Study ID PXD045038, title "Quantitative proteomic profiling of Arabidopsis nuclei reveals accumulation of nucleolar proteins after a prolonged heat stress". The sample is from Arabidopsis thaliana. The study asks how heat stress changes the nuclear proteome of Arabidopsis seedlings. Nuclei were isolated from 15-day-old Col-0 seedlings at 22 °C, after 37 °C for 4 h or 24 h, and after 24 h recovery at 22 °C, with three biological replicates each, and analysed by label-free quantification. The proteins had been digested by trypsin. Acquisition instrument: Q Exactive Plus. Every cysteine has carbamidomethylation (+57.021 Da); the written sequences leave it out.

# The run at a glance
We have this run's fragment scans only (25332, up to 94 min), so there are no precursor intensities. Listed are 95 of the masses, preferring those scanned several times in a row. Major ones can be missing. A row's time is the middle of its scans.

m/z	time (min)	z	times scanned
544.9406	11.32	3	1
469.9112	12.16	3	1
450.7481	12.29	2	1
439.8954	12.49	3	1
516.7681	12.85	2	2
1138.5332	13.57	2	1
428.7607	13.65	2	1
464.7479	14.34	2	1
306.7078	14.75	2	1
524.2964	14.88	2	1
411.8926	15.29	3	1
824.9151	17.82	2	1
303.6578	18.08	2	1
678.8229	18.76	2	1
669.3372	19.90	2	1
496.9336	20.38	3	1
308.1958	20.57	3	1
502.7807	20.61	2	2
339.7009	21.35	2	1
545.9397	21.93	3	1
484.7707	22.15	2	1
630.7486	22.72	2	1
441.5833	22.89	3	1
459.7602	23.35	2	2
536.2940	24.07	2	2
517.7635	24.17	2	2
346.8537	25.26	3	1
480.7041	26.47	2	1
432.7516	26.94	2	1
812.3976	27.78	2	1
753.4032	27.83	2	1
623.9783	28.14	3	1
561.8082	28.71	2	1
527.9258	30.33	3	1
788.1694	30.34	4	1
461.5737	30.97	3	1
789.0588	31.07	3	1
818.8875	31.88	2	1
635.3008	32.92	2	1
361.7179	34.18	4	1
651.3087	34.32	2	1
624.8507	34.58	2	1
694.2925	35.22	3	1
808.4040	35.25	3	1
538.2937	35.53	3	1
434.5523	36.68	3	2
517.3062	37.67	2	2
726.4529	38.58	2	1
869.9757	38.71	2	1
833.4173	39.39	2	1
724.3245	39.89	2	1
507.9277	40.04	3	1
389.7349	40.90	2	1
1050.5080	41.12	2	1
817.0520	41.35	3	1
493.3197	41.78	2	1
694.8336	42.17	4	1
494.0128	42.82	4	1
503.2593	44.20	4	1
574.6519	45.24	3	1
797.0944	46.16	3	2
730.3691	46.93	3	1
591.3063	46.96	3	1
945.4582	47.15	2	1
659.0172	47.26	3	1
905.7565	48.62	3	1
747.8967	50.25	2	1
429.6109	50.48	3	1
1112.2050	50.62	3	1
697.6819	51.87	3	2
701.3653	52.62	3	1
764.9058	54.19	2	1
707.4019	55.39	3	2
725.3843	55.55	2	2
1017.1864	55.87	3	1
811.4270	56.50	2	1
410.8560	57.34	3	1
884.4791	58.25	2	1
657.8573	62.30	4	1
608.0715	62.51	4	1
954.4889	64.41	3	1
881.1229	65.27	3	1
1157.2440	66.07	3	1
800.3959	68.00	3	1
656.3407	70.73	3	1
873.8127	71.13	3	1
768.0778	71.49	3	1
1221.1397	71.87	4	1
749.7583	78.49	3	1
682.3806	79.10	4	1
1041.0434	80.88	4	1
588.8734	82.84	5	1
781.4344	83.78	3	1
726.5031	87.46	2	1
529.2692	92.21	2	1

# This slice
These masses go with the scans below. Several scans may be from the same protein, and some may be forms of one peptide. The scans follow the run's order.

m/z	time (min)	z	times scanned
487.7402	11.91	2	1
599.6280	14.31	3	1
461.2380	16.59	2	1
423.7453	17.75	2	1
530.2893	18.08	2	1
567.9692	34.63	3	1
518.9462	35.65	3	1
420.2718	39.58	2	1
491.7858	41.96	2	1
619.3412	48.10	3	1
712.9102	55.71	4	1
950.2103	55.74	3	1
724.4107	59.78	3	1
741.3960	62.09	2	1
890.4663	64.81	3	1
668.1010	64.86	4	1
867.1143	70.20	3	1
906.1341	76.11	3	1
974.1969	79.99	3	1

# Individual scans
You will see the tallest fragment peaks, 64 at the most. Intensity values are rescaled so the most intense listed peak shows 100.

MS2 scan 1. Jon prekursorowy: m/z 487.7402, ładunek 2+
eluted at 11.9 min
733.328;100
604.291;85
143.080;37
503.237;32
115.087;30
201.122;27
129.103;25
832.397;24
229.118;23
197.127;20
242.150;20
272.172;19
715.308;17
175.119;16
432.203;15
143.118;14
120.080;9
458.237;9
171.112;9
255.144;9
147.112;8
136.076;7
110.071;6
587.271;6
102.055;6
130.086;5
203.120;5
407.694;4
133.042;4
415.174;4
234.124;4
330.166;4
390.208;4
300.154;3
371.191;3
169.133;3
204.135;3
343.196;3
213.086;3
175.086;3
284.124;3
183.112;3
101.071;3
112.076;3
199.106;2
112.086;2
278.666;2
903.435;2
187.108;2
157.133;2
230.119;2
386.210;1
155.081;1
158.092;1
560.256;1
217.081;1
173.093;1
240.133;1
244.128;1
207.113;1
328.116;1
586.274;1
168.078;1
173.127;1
Potential peptides:
- AAVETACPR 0.99
Peak identities: 102.055 = imm E; 112.086 = imm R-NH3; 115.087 = a_2; 133.042 = imm C(cam); 143.080 = b_2; 143.118 = internal-AV-CO; 155.081 = internal-TA-H2O; 158.092 = y_1-NH3; 171.112 = internal-AV; 173.093 = internal-TA; 175.119 = y_1; 201.122 = internal-VE-CO; 229.118 = internal-VE; 242.150 = b_3; 255.144 = y_2-NH3; 272.172 = y_2; 300.154 = internal-AVE; 330.166 = internal-VET; 343.196 = a_4; 371.191 = b_4; 407.694 = y_7-H2O++; 415.174 = y_3-NH3; 432.203 = y_3; 503.237 = y_4; 586.274 = y_5-H2O; 604.291 = y_5; 733.328 = y_6; 832.397 = y_7; 903.435 = y_8

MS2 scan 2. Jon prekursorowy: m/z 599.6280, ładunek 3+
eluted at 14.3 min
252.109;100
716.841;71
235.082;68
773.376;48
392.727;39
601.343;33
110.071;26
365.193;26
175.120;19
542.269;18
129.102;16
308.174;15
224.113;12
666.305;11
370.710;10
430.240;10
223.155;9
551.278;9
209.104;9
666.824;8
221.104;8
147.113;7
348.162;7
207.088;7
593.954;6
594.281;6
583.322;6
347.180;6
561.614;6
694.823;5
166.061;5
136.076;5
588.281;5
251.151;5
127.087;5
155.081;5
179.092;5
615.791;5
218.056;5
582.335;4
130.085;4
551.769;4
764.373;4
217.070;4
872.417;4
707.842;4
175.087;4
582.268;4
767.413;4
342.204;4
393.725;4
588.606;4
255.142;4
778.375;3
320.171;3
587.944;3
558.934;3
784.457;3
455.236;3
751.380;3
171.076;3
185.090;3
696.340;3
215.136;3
Potential peptides: unassigned

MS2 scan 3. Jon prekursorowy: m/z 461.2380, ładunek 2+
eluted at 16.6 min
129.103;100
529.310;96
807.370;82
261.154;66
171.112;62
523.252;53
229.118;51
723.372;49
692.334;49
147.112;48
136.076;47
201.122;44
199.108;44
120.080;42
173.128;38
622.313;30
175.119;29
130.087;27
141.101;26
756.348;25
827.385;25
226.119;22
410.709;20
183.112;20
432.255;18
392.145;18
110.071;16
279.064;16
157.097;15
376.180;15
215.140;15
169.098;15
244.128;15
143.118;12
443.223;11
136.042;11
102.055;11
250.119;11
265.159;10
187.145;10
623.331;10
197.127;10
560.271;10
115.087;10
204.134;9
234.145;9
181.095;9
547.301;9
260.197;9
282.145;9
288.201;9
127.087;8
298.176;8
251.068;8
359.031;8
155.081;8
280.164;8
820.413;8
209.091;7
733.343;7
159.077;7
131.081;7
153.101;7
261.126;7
Potential peptides:
- TPTVFDNK 0.99
Peak identities: 120.080 = imm F; 129.103 = y_1-H2O; 130.087 = y_1-NH3; 147.112 = y_1; 171.112 = a_2; 181.095 = b_2-H2O; 199.108 = b_2; 244.128 = y_2-NH3; 261.154 = y_2; 280.164 = internal-PTV-H2O; 282.145 = b_3-H2O; 298.176 = internal-PTV; 376.180 = y_3; 410.709 = y_7++; 523.252 = y_4; 560.271 = internal-PTVFD; 622.313 = y_5; 723.372 = y_6; 820.413 = y_7

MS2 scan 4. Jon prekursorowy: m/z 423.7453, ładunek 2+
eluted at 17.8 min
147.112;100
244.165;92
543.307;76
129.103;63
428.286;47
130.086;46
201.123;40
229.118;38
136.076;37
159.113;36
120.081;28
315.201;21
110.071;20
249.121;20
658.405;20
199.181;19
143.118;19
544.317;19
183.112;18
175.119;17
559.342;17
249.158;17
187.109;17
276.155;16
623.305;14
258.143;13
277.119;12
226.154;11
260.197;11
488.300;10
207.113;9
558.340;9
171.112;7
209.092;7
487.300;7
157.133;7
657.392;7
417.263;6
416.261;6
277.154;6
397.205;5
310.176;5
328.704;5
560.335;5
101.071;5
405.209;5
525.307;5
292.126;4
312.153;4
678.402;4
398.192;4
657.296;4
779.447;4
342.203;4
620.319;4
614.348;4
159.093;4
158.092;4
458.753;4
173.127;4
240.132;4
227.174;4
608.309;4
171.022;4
Potential peptides:
- LSSAKGQR 0.60
Peak identities: 101.071 = imm Q; 158.092 = y_1-NH3; 173.127 = a_2; 175.119 = y_1; 183.112 = b_2-H2O; 201.123 = b_2; 487.300 = b_5; 488.300 = y_4; 544.317 = b_6; 559.342 = y_5

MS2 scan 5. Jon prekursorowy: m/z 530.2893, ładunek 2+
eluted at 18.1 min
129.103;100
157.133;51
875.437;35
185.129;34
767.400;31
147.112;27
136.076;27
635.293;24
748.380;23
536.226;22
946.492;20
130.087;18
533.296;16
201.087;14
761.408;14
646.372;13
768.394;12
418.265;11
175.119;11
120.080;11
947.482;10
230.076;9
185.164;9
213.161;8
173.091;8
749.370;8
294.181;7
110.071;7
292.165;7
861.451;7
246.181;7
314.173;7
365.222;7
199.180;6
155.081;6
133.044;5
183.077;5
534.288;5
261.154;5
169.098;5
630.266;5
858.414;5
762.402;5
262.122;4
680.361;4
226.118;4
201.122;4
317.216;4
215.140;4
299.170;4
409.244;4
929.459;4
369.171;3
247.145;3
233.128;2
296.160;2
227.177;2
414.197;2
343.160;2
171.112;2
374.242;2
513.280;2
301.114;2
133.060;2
Potential peptides:
- LANDIDTAVK 0.99
Peak identities: 129.103 = y_1-H2O; 130.087 = y_1-NH3; 147.112 = y_1; 157.133 = a_2; 185.129 = b_2; 246.181 = y_2; 299.170 = b_3; 301.114 = internal-AND; 317.216 = y_3; 343.160 = internal-NDI; 414.197 = b_4; 418.265 = y_4; 533.296 = y_5; 646.372 = y_6; 761.408 = y_7; 858.414 = y_8-NH3; 875.437 = y_8; 929.459 = y_9-NH3; 946.492 = y_9

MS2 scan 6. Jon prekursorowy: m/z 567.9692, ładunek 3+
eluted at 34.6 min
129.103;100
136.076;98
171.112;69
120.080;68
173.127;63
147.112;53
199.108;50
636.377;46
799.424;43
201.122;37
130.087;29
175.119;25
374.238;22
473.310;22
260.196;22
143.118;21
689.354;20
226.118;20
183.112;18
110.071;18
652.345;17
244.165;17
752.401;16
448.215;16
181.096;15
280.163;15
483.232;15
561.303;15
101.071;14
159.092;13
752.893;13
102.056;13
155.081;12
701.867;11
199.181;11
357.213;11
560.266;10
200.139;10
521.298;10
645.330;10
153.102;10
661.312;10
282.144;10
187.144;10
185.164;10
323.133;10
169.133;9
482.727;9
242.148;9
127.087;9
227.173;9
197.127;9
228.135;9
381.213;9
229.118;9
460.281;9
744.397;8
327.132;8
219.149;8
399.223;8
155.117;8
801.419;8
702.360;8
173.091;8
Potential peptides:
- TPTVFDNKYYVNLK 0.99
Peak identities: 120.080 = imm F; 129.103 = y_1-H2O; 130.087 = y_1-NH3; 136.076 = imm Y; 147.112 = y_1; 171.112 = a_2; 173.127 = internal-TV-CO; 181.096 = b_2-H2O; 183.112 = internal-TV-H2O; 199.108 = b_2; 200.139 = internal-NL-CO; 201.122 = internal-TV; 228.135 = internal-NL; 260.196 = y_2; 282.144 = b_3-H2O; 327.132 = internal-YY; 357.213 = y_3-NH3; 374.238 = y_3; 381.213 = b_4-H2O; 399.223 = b_4; 473.310 = y_4; 521.298 = y_8++; 636.377 = y_5; 652.345 = y_10++; 661.312 = b_6; 701.867 = y_11++; 752.401 = y_12++; 799.424 = y_6

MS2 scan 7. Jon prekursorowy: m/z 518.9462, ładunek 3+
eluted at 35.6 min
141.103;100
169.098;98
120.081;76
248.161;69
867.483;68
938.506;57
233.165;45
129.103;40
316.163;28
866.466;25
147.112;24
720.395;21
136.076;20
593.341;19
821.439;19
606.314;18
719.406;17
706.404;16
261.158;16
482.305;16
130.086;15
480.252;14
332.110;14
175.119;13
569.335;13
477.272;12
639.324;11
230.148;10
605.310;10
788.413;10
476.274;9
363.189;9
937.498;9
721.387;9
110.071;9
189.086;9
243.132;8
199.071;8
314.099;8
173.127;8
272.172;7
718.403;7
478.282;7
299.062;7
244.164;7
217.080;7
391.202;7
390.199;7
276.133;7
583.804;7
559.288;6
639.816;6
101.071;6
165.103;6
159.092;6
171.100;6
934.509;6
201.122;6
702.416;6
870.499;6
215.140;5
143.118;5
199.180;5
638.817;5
Potential peptides:
- IFQTMIDHSPLPR 0.90
Peak identities: 101.071 = imm Q; 110.071 = imm H; 120.081 = imm F; 175.119 = y_1; 233.165 = a_2; 261.158 = b_2; 272.172 = y_2; 482.305 = y_4; 569.335 = y_5; 583.804 = y_10++; 638.817 = y_11-H2O++; 639.324 = y_11-NH3++; 706.404 = y_6; 821.439 = y_7; 934.509 = y_8

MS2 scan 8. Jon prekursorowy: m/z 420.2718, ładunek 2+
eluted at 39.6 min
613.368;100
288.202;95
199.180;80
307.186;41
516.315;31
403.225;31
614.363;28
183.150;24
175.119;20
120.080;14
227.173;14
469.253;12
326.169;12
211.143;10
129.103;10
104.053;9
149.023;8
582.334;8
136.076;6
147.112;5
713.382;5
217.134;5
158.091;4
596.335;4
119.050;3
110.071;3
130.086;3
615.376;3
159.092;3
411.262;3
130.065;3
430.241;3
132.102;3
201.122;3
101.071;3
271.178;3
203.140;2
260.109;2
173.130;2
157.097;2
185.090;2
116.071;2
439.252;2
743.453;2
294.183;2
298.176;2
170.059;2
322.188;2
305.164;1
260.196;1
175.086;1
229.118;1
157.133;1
Potential peptides:
- LLPLDLR 0.80
Peak identities: 158.091 = y_1-NH3; 175.119 = y_1; 183.150 = internal-LP-CO; 199.180 = a_2; 201.122 = internal-LD-CO; 211.143 = internal-LP; 227.173 = b_2; 229.118 = internal-LD; 271.178 = y_2-NH3; 288.202 = y_2; 298.176 = y_5-H2O++; 307.186 = y_5++; 326.169 = internal-PLD; 403.225 = y_3; 411.262 = prec-H2O++; 439.252 = internal-LPLD; 516.315 = y_4; 596.335 = y_5-NH3; 613.368 = y_5

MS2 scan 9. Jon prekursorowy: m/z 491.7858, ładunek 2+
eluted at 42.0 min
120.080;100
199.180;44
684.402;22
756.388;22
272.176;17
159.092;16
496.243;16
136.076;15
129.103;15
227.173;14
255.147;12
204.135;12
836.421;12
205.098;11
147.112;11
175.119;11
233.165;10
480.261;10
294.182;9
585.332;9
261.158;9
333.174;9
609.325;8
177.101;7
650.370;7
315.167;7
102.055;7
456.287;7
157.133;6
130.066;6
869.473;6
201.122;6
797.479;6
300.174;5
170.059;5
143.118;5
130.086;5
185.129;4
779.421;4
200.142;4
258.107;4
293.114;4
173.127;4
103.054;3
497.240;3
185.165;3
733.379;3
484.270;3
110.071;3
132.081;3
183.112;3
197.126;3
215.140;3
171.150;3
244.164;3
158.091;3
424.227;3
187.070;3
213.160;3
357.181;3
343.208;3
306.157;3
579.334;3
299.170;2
Potential peptides:
- LLFLYEGK 0.99
Peak identities: 102.055 = imm E; 120.080 = imm F; 129.103 = y_1-H2O; 130.086 = y_1-NH3; 136.076 = imm Y; 147.112 = y_1; 187.070 = internal-EG; 199.180 = a_2; 204.135 = y_2; 227.173 = b_2; 233.165 = internal-LF-CO; 261.158 = internal-LF; 293.114 = internal-YE; 315.167 = y_3-H2O; 333.174 = y_3; 496.243 = y_4; 609.325 = y_5; 756.388 = y_6; 779.421 = b_6; 869.473 = y_7

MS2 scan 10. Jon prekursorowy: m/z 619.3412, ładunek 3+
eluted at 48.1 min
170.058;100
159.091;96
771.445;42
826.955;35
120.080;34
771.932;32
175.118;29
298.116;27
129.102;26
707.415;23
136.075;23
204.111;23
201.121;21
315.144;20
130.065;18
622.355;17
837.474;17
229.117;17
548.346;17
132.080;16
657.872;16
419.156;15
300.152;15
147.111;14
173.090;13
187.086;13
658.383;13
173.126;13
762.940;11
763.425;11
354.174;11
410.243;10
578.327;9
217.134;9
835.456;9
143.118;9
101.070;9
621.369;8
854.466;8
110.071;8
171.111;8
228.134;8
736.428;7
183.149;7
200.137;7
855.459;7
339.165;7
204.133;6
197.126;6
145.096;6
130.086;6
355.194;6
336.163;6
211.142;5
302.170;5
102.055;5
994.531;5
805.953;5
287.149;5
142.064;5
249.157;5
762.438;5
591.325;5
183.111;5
Potential peptides:
- WQQVAPVIDRDLFIR 0.99
Peak identities: 101.070 = imm Q; 120.080 = imm F; 159.091 = imm W; 175.118 = y_1; 287.149 = a_2; 298.116 = b_2-NH3; 315.144 = b_2; 410.243 = y_6++; 548.346 = y_4; 622.355 = y_10++; 657.872 = y_11++; 707.415 = y_12++; 762.438 = y_13-H2O++; 762.940 = y_13-NH3++; 771.445 = y_13++; 826.955 = y_14-NH3++

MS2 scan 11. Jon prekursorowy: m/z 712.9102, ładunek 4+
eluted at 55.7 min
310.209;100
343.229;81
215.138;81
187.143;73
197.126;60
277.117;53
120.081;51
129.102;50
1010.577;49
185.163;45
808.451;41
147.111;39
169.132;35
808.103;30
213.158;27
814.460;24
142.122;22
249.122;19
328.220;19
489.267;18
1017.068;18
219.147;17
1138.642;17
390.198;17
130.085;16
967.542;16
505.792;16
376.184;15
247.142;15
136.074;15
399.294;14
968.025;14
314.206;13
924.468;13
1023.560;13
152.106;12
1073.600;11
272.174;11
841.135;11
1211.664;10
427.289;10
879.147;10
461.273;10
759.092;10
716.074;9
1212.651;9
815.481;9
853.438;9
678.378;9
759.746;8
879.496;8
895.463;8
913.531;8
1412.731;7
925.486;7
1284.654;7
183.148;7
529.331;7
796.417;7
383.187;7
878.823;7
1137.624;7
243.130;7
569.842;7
Potential peptides:
- LTLVFEIVADRPIAGDKPVGEVSVPVK 0.99
Peak identities: 120.081 = imm F; 129.102 = y_1-H2O; 130.085 = y_1-NH3; 147.111 = y_1; 185.163 = internal-LV-CO; 187.143 = a_2; 197.126 = b_2-H2O; 213.158 = internal-LV; 215.138 = b_2; 219.147 = internal-VF-CO; 243.130 = internal-EI; 247.142 = internal-VF; 249.122 = internal-FE-CO; 277.117 = internal-FE; 310.209 = b_3-H2O; 314.206 = internal-TLV; 328.220 = b_3; 343.229 = y_3; 376.184 = internal-VFE; 383.187 = internal-PVGE; 390.198 = internal-FEI; 399.294 = a_4; 427.289 = b_4; 461.273 = internal-TLVF; 489.267 = internal-LVFE; 505.792 = y_10++; 529.331 = y_5; 569.842 = y_11++; 678.378 = y_20+++; 716.074 = y_21+++; 759.092 = y_22+++; 808.103 = y_23+++; 814.460 = y_8; 841.135 = y_24+++; 878.823 = y_25+++; 913.531 = y_9; 967.542 = y_19++; 1010.577 = y_10; 1017.068 = y_20++; 1073.600 = y_21++; 1211.664 = y_23++

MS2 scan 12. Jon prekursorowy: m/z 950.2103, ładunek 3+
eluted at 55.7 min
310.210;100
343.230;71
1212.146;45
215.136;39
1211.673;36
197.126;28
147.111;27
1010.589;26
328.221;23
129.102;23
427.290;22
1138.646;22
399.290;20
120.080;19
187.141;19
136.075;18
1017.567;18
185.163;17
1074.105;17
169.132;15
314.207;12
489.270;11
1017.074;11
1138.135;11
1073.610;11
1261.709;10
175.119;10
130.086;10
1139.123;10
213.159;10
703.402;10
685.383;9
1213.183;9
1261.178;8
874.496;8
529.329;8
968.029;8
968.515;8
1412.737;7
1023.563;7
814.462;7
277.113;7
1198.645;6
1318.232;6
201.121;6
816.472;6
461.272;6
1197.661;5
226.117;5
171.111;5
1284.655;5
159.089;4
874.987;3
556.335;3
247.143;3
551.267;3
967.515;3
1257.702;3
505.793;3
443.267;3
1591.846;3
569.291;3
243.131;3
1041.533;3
The same neutral mass as scan 11, at another charge and at about the same time. The peaks in common include scan 11's y_3, y_5, y_8, y_10, y_10++, y_20++, y_21++ and y_23++.
Potential peptides:
- LTLVFEIVADRPIAGDKPVGEVSVPVK 0.99
Peak identities: 120.080 = imm F; 129.102 = y_1-H2O; 130.086 = y_1-NH3; 147.111 = y_1; 171.111 = internal-VA; 185.163 = internal-LV-CO; 187.141 = a_2; 197.126 = b_2-H2O; 213.159 = internal-LV; 215.136 = b_2; 243.131 = internal-EI; 247.143 = internal-VF; 310.210 = b_3-H2O; 314.207 = internal-TLV; 328.221 = b_3; 343.230 = y_3; 427.290 = b_4; 461.272 = internal-TLVF; 489.270 = internal-LVFE; 505.793 = y_10++; 529.329 = y_5; 556.335 = b_5-H2O; 569.291 = internal-PVGEVS; 685.383 = b_6-H2O; 703.402 = b_6; 814.462 = y_8; 816.472 = b_7; 874.496 = y_17++; 967.515 = y_19++; 1010.589 = y_10; 1017.074 = y_20++; 1017.567 = y_20++ 13C; 1073.610 = y_21++; 1074.105 = y_21++ 13C; 1138.135 = y_22++; 1138.646 = y_22++ 13C; 1211.673 = y_23++; 1257.702 = b_11; 1261.178 = y_24++

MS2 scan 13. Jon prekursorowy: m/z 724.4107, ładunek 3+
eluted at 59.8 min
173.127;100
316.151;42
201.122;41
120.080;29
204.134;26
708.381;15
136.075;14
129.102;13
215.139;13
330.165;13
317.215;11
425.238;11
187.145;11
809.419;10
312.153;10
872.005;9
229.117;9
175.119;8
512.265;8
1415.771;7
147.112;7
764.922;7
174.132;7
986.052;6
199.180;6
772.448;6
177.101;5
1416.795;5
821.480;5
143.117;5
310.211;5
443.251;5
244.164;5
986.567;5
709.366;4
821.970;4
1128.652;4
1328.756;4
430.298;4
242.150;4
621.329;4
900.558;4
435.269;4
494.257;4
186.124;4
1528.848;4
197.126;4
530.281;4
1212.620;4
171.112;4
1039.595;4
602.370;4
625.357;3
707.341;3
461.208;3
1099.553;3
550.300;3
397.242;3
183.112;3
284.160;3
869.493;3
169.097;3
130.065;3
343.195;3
Potential peptides:
- SLDLTIISAEDLKDVQLIGK 0.99
Peak identities: 129.102 = y_1-H2O; 143.117 = internal-IG-CO; 147.112 = y_1; 171.112 = internal-IG; 173.127 = a_2; 174.132 = a_2 13C; 183.112 = b_2-H2O; 186.124 = y_2-H2O; 187.145 = internal-LT-CO; 197.126 = internal-LT-H2O; 201.122 = b_2; 204.134 = y_2; 215.139 = internal-LT; 229.117 = internal-LD; 242.150 = internal-QL; 312.153 = internal-DLT-H2O; 316.151 = b_3; 317.215 = y_3; 330.165 = internal-DLT; 343.195 = internal-KDV; 430.298 = y_4; 443.251 = internal-LDLT; 512.265 = b_5-H2O; 530.281 = b_5; 625.357 = b_6-H2O; 708.381 = y_13++; 764.922 = y_14++; 772.448 = y_7; 821.480 = y_15++; 872.005 = y_16++; 900.558 = y_8; 986.052 = y_18++; 1128.652 = y_10; 1328.756 = y_12; 1415.771 = y_13; 1528.848 = y_14

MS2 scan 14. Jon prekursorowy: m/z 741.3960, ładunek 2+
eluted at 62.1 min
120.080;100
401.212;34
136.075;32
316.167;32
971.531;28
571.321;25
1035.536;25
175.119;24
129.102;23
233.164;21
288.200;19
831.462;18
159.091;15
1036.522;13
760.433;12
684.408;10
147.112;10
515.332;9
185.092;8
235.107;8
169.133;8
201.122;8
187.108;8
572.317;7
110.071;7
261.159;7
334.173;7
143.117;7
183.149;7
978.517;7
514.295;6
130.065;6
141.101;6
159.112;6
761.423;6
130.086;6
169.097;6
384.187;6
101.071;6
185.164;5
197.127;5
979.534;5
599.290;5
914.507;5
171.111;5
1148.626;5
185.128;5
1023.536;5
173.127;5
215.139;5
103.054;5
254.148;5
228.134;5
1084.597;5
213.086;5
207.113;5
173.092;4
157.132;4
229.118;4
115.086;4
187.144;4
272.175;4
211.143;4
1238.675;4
Potential peptides:
- VSFIGM(+15.99)FLGLPER 0.99
Peak identities: 120.080 = imm F; 143.117 = internal-IG-CO; 159.112 = a_2; 169.097 = b_2-H2O; 171.111 = internal-IG; 175.119 = y_1; 183.149 = internal-LP-CO; 187.108 = b_2; 207.113 = internal-SF-CO; 211.143 = internal-LP; 233.164 = internal-FI-CO; 235.107 = internal-SF; 261.159 = internal-FI; 316.167 = b_3-H2O; 334.173 = b_3; 384.187 = y_3-NH3; 401.212 = y_3; 514.295 = y_4; 571.321 = y_5; 684.408 = y_6; 831.462 = y_7; 914.507 = y_8-CH4SO; 971.531 = y_9-CH4SO; 978.517 = y_8; 1035.536 = y_9; 1148.626 = y_10

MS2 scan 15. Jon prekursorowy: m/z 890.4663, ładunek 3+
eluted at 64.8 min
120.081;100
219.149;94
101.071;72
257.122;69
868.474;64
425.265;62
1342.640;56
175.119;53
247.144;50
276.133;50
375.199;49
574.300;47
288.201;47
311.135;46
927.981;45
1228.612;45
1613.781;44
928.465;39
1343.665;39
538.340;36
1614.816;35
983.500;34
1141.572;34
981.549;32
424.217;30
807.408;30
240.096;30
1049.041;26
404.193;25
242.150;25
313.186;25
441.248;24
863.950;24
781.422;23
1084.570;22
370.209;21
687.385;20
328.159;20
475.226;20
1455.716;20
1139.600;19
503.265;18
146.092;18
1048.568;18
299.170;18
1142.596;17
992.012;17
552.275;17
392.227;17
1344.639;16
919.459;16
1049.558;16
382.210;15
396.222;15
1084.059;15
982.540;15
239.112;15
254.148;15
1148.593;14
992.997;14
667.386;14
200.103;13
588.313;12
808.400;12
Potential peptides:
- VFQQALQGAIGTLNSCLSNELHLR 0.99
Peak identities: 101.071 = imm Q; 120.081 = imm F; 175.119 = y_1; 200.103 = internal-QA; 219.149 = a_2; 242.150 = internal-LQ; 247.144 = b_2; 276.133 = internal-FQ; 288.201 = y_2; 299.170 = internal-LQG; 313.186 = internal-QAL; 328.159 = internal-QQA; 370.209 = internal-ALQG; 375.199 = b_3; 382.210 = y_6-H2O++; 404.193 = internal-FQQ; 425.265 = y_3; 441.248 = internal-QQAL; 503.265 = b_4; 538.340 = y_4; 574.300 = b_5; 667.386 = y_5; 687.385 = b_6; 781.422 = y_6; 807.408 = y_14++; 863.950 = y_15++; 868.474 = y_7; 919.459 = y_17-NH3++; 927.981 = y_17++; 981.549 = y_8; 983.500 = y_18-NH3++; 992.012 = y_18++; 1048.568 = y_19++; 1084.059 = y_20++; 1084.570 = y_20++ 13C; 1139.600 = y_21-NH3++; 1141.572 = y_9; 1228.612 = y_10; 1342.640 = y_11; 1455.716 = y_12; 1613.781 = y_14

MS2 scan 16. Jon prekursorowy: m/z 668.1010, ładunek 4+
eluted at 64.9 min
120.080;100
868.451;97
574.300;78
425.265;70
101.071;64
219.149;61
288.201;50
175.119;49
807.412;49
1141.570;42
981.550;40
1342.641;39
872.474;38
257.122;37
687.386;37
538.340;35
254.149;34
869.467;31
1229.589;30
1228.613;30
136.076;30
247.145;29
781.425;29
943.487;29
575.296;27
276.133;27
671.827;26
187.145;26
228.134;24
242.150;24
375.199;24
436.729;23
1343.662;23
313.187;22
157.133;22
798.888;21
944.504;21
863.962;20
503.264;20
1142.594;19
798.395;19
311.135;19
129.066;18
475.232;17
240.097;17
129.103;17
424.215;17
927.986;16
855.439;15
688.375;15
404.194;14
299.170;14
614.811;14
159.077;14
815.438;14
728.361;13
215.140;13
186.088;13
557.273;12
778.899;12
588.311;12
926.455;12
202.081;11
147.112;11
The same neutral mass as scan 15, at another charge and at about the same time. Recurring here: scan 15's y_6, y_8, y_9, y_10, y_11, y_14++, y_15++ and y_17++.
Potential peptides:
- VFQQALQGAIGTLNSCLSNELHLR 0.99
Peak identities: 101.071 = imm Q; 120.080 = imm F; 129.066 = internal-GA; 159.077 = internal-GT; 175.119 = y_1; 186.088 = internal-QG; 187.145 = internal-TL-CO; 202.081 = internal-NS; 215.140 = internal-TL; 219.149 = a_2; 228.134 = internal-LN; 242.150 = internal-LQ; 247.145 = b_2; 276.133 = internal-FQ; 288.201 = y_2; 299.170 = internal-LQG; 313.187 = internal-QAL; 375.199 = b_3; 404.194 = internal-FQQ; 425.265 = y_3; 475.232 = internal-FQQA; 503.264 = b_4; 538.340 = y_4; 557.273 = b_5-NH3; 574.300 = b_5; 614.811 = y_10++; 671.827 = y_11++; 687.386 = b_6; 728.361 = y_12++; 778.899 = y_13++; 781.425 = y_6; 798.395 = y_14-H2O++; 798.888 = y_14-NH3++; 807.412 = y_14++; 815.438 = b_7; 855.439 = b_8-NH3; 863.962 = y_15++; 868.451 = y_7; 872.474 = b_8; 926.455 = b_9-NH3; 927.986 = y_17++; 943.487 = b_9; 981.550 = y_8; 1141.570 = y_9; 1228.613 = y_10; 1342.641 = y_11

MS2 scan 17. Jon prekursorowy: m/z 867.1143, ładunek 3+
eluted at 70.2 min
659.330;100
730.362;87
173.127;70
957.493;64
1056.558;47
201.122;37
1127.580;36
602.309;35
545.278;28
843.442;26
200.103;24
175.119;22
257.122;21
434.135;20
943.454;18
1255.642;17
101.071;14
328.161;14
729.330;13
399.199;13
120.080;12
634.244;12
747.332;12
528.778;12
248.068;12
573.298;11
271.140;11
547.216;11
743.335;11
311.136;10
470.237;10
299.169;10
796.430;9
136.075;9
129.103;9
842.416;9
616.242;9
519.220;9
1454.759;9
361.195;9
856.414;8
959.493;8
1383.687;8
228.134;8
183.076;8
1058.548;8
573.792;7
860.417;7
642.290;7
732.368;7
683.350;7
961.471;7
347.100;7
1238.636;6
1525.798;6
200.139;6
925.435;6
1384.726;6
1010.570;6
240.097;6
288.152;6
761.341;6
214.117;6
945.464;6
Potential peptides:
- TVSCADILTIAAQQAVNLAGGPSWR 0.99
Peak identities: 101.071 = imm Q; 173.127 = a_2; 175.119 = y_1; 200.103 = internal-AQ; 200.139 = internal-NL-CO; 201.122 = b_2; 214.117 = internal-VN; 228.134 = internal-NL; 248.068 = internal-SC; 257.122 = internal-QQ; 271.140 = internal-AAQ; 288.152 = b_3; 299.169 = internal-QAV; 328.161 = internal-AQQ; 347.100 = internal-CAD; 361.195 = y_2; 399.199 = internal-AAQQ; 434.135 = internal-SCAD; 470.237 = y_9-H2O++; 519.220 = b_5; 528.778 = y_10++; 545.278 = y_4; 602.309 = y_5; 616.242 = b_6-H2O; 634.244 = b_6; 642.290 = y_6-NH3; 659.330 = y_6; 683.350 = y_13-H2O++; 729.330 = b_7-H2O; 730.362 = y_7; 747.332 = b_7; 842.416 = b_8-H2O; 843.442 = y_8; 860.417 = b_8; 943.454 = b_9-H2O; 957.493 = y_9; 961.471 = b_9; 1056.558 = y_10; 1127.580 = y_11; 1238.636 = y_12-NH3; 1255.642 = y_12; 1383.687 = y_13; 1454.759 = y_14; 1525.798 = y_15

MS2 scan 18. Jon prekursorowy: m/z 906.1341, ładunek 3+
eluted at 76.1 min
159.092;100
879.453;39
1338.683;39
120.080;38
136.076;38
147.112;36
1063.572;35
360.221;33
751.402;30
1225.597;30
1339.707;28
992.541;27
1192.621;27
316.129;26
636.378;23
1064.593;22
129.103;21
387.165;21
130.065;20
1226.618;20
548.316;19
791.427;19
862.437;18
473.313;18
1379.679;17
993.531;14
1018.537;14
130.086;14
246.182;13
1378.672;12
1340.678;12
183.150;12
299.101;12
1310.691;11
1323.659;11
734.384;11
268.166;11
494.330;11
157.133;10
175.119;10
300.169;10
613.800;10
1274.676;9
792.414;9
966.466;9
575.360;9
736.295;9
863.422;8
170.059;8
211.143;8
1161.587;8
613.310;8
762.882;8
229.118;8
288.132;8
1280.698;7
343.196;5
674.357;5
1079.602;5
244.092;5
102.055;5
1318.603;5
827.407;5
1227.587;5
Potential peptides:
- GTM(+15.99)VIRPYGYAIWEAIQDYLNVK 0.99
Peak identities: 102.055 = imm E; 129.103 = y_1-H2O; 130.086 = y_1-NH3; 136.076 = imm Y; 147.112 = y_1; 159.092 = imm W; 244.092 = internal-QD; 246.182 = y_2; 288.132 = internal-WE-CO; 300.169 = internal-IW; 316.129 = internal-WE; 343.196 = y_3-NH3; 360.221 = y_3; 387.165 = b_4-H2O; 473.313 = y_4; 613.310 = b_11++; 636.378 = y_5; 674.357 = b_6; 734.384 = y_6-NH3; 751.402 = y_6; 762.882 = b_13++; 827.407 = b_14++; 862.437 = y_7-NH3; 879.453 = y_7; 992.541 = y_8; 1063.572 = y_9; 1192.621 = y_10; 1225.597 = b_11; 1227.587 = b_21-NH3++; 1310.691 = a_12; 1338.683 = b_12

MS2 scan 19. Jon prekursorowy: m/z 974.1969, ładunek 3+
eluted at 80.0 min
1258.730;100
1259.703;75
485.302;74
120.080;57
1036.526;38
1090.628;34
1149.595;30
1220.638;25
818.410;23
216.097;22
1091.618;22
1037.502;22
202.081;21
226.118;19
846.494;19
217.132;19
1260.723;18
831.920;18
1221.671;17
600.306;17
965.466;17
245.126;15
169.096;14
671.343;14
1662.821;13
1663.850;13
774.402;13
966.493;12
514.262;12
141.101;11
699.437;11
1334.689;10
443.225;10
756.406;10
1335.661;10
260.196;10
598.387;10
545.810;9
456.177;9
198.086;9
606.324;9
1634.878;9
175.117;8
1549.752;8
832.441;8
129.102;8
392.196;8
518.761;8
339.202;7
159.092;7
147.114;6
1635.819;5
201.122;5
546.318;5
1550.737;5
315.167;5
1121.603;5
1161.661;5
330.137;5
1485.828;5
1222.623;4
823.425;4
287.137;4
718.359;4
Potential peptides:
- RDSLQAFFALANTNLPAPFFTLPQLK 0.99
Peak identities: 120.080 = imm F; 129.102 = y_1-H2O; 141.101 = internal-PA-CO; 147.114 = y_1; 169.096 = internal-PA; 198.086 = internal-NT-H2O; 201.122 = internal-SL; 216.097 = internal-NT; 217.132 = internal-PF-CO; 226.118 = internal-PQ; 245.126 = internal-PF; 260.196 = y_2; 330.137 = internal-NTN; 339.202 = internal-LPQ; 392.196 = internal-PFF; 443.225 = internal-NTNL; 485.302 = y_4; 518.761 = b_9++; 545.810 = y_9++; 598.387 = y_5; 600.306 = b_5; 606.324 = internal-PFFTL; 671.343 = b_6; 699.437 = y_6; 718.359 = b_13++; 818.410 = b_7; 823.425 = b_15-NH3++; 831.920 = b_15++; 846.494 = y_7; 965.466 = b_8; 1036.526 = b_9; 1090.628 = y_9; 1121.603 = a_10; 1149.595 = b_10; 1161.661 = y_10; 1220.638 = b_11; 1258.730 = y_11; 1334.689 = b_12; 1485.828 = y_13; 1549.752 = b_14; 1662.821 = b_15

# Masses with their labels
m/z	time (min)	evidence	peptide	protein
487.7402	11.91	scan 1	AAVETACPR	PER32
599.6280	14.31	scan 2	not assigned	-
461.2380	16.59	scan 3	TPTVFDNK	PER32 (or a close relative)
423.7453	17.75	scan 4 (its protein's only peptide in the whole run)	LSSAKGQR (uncertain)	PHD finger family protein (Q0WKW1), if the peptide is right (rests on one peptide)
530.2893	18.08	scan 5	LANDIDTAVK	FTSH8
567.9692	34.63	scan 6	TPTVFDNKYYVNLK	PER32 (or a close relative)
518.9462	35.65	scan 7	IFQTMIDHSPLPR	At2g34810
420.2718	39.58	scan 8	LLPLDLR (uncertain)	-
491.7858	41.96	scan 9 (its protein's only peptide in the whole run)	LLFLYEGK	TGD3 (rests on one peptide)
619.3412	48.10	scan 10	WQQVAPVIDRDLFIR	At2g34810
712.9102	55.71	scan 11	LTLVFEIVADRPIAGDKPVGEVSVPVK	SRC2
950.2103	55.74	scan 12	LTLVFEIVADRPIAGDKPVGEVSVPVK	SRC2
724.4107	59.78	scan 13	SLDLTIISAEDLKDVQLIGK	SRC2
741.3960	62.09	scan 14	VSFIGM(+15.99)FLGLPER	At2g34810
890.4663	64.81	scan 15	VFQQALQGAIGTLNSCLSNELHLR	atpF
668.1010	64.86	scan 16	VFQQALQGAIGTLNSCLSNELHLR	atpF
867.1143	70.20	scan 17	TVSCADILTIAAQQAVNLAGGPSWR	PER32
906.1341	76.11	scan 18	GTM(+15.99)VIRPYGYAIWEAIQDYLNVK	OVA6
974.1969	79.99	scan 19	RDSLQAFFALANTNLPAPFFTLPQLK	PER32

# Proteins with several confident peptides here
- Scans 1, 3, 6, 17 and 19: 5 peptides of Peroxidase 32 (PER32, Q9LHB9). These scans cover residues 114-147, 153-178 and 254-267 of its 352 residues. 2 of the peptides could also come from a close relative.
- Scans 7, 10 and 14: 3 peptides of Berberine bridge enzyme-like 16 (At2g34810, O64745). These scans cover residues 278-292, 310-322 and 395-407 of its 540 residues.
- Scans 11, 12 and 13: 2 peptides of Protein SRC2 homolog (SRC2, O04023). These scans cover residues 5-24 and 73-99 of its 324 residues.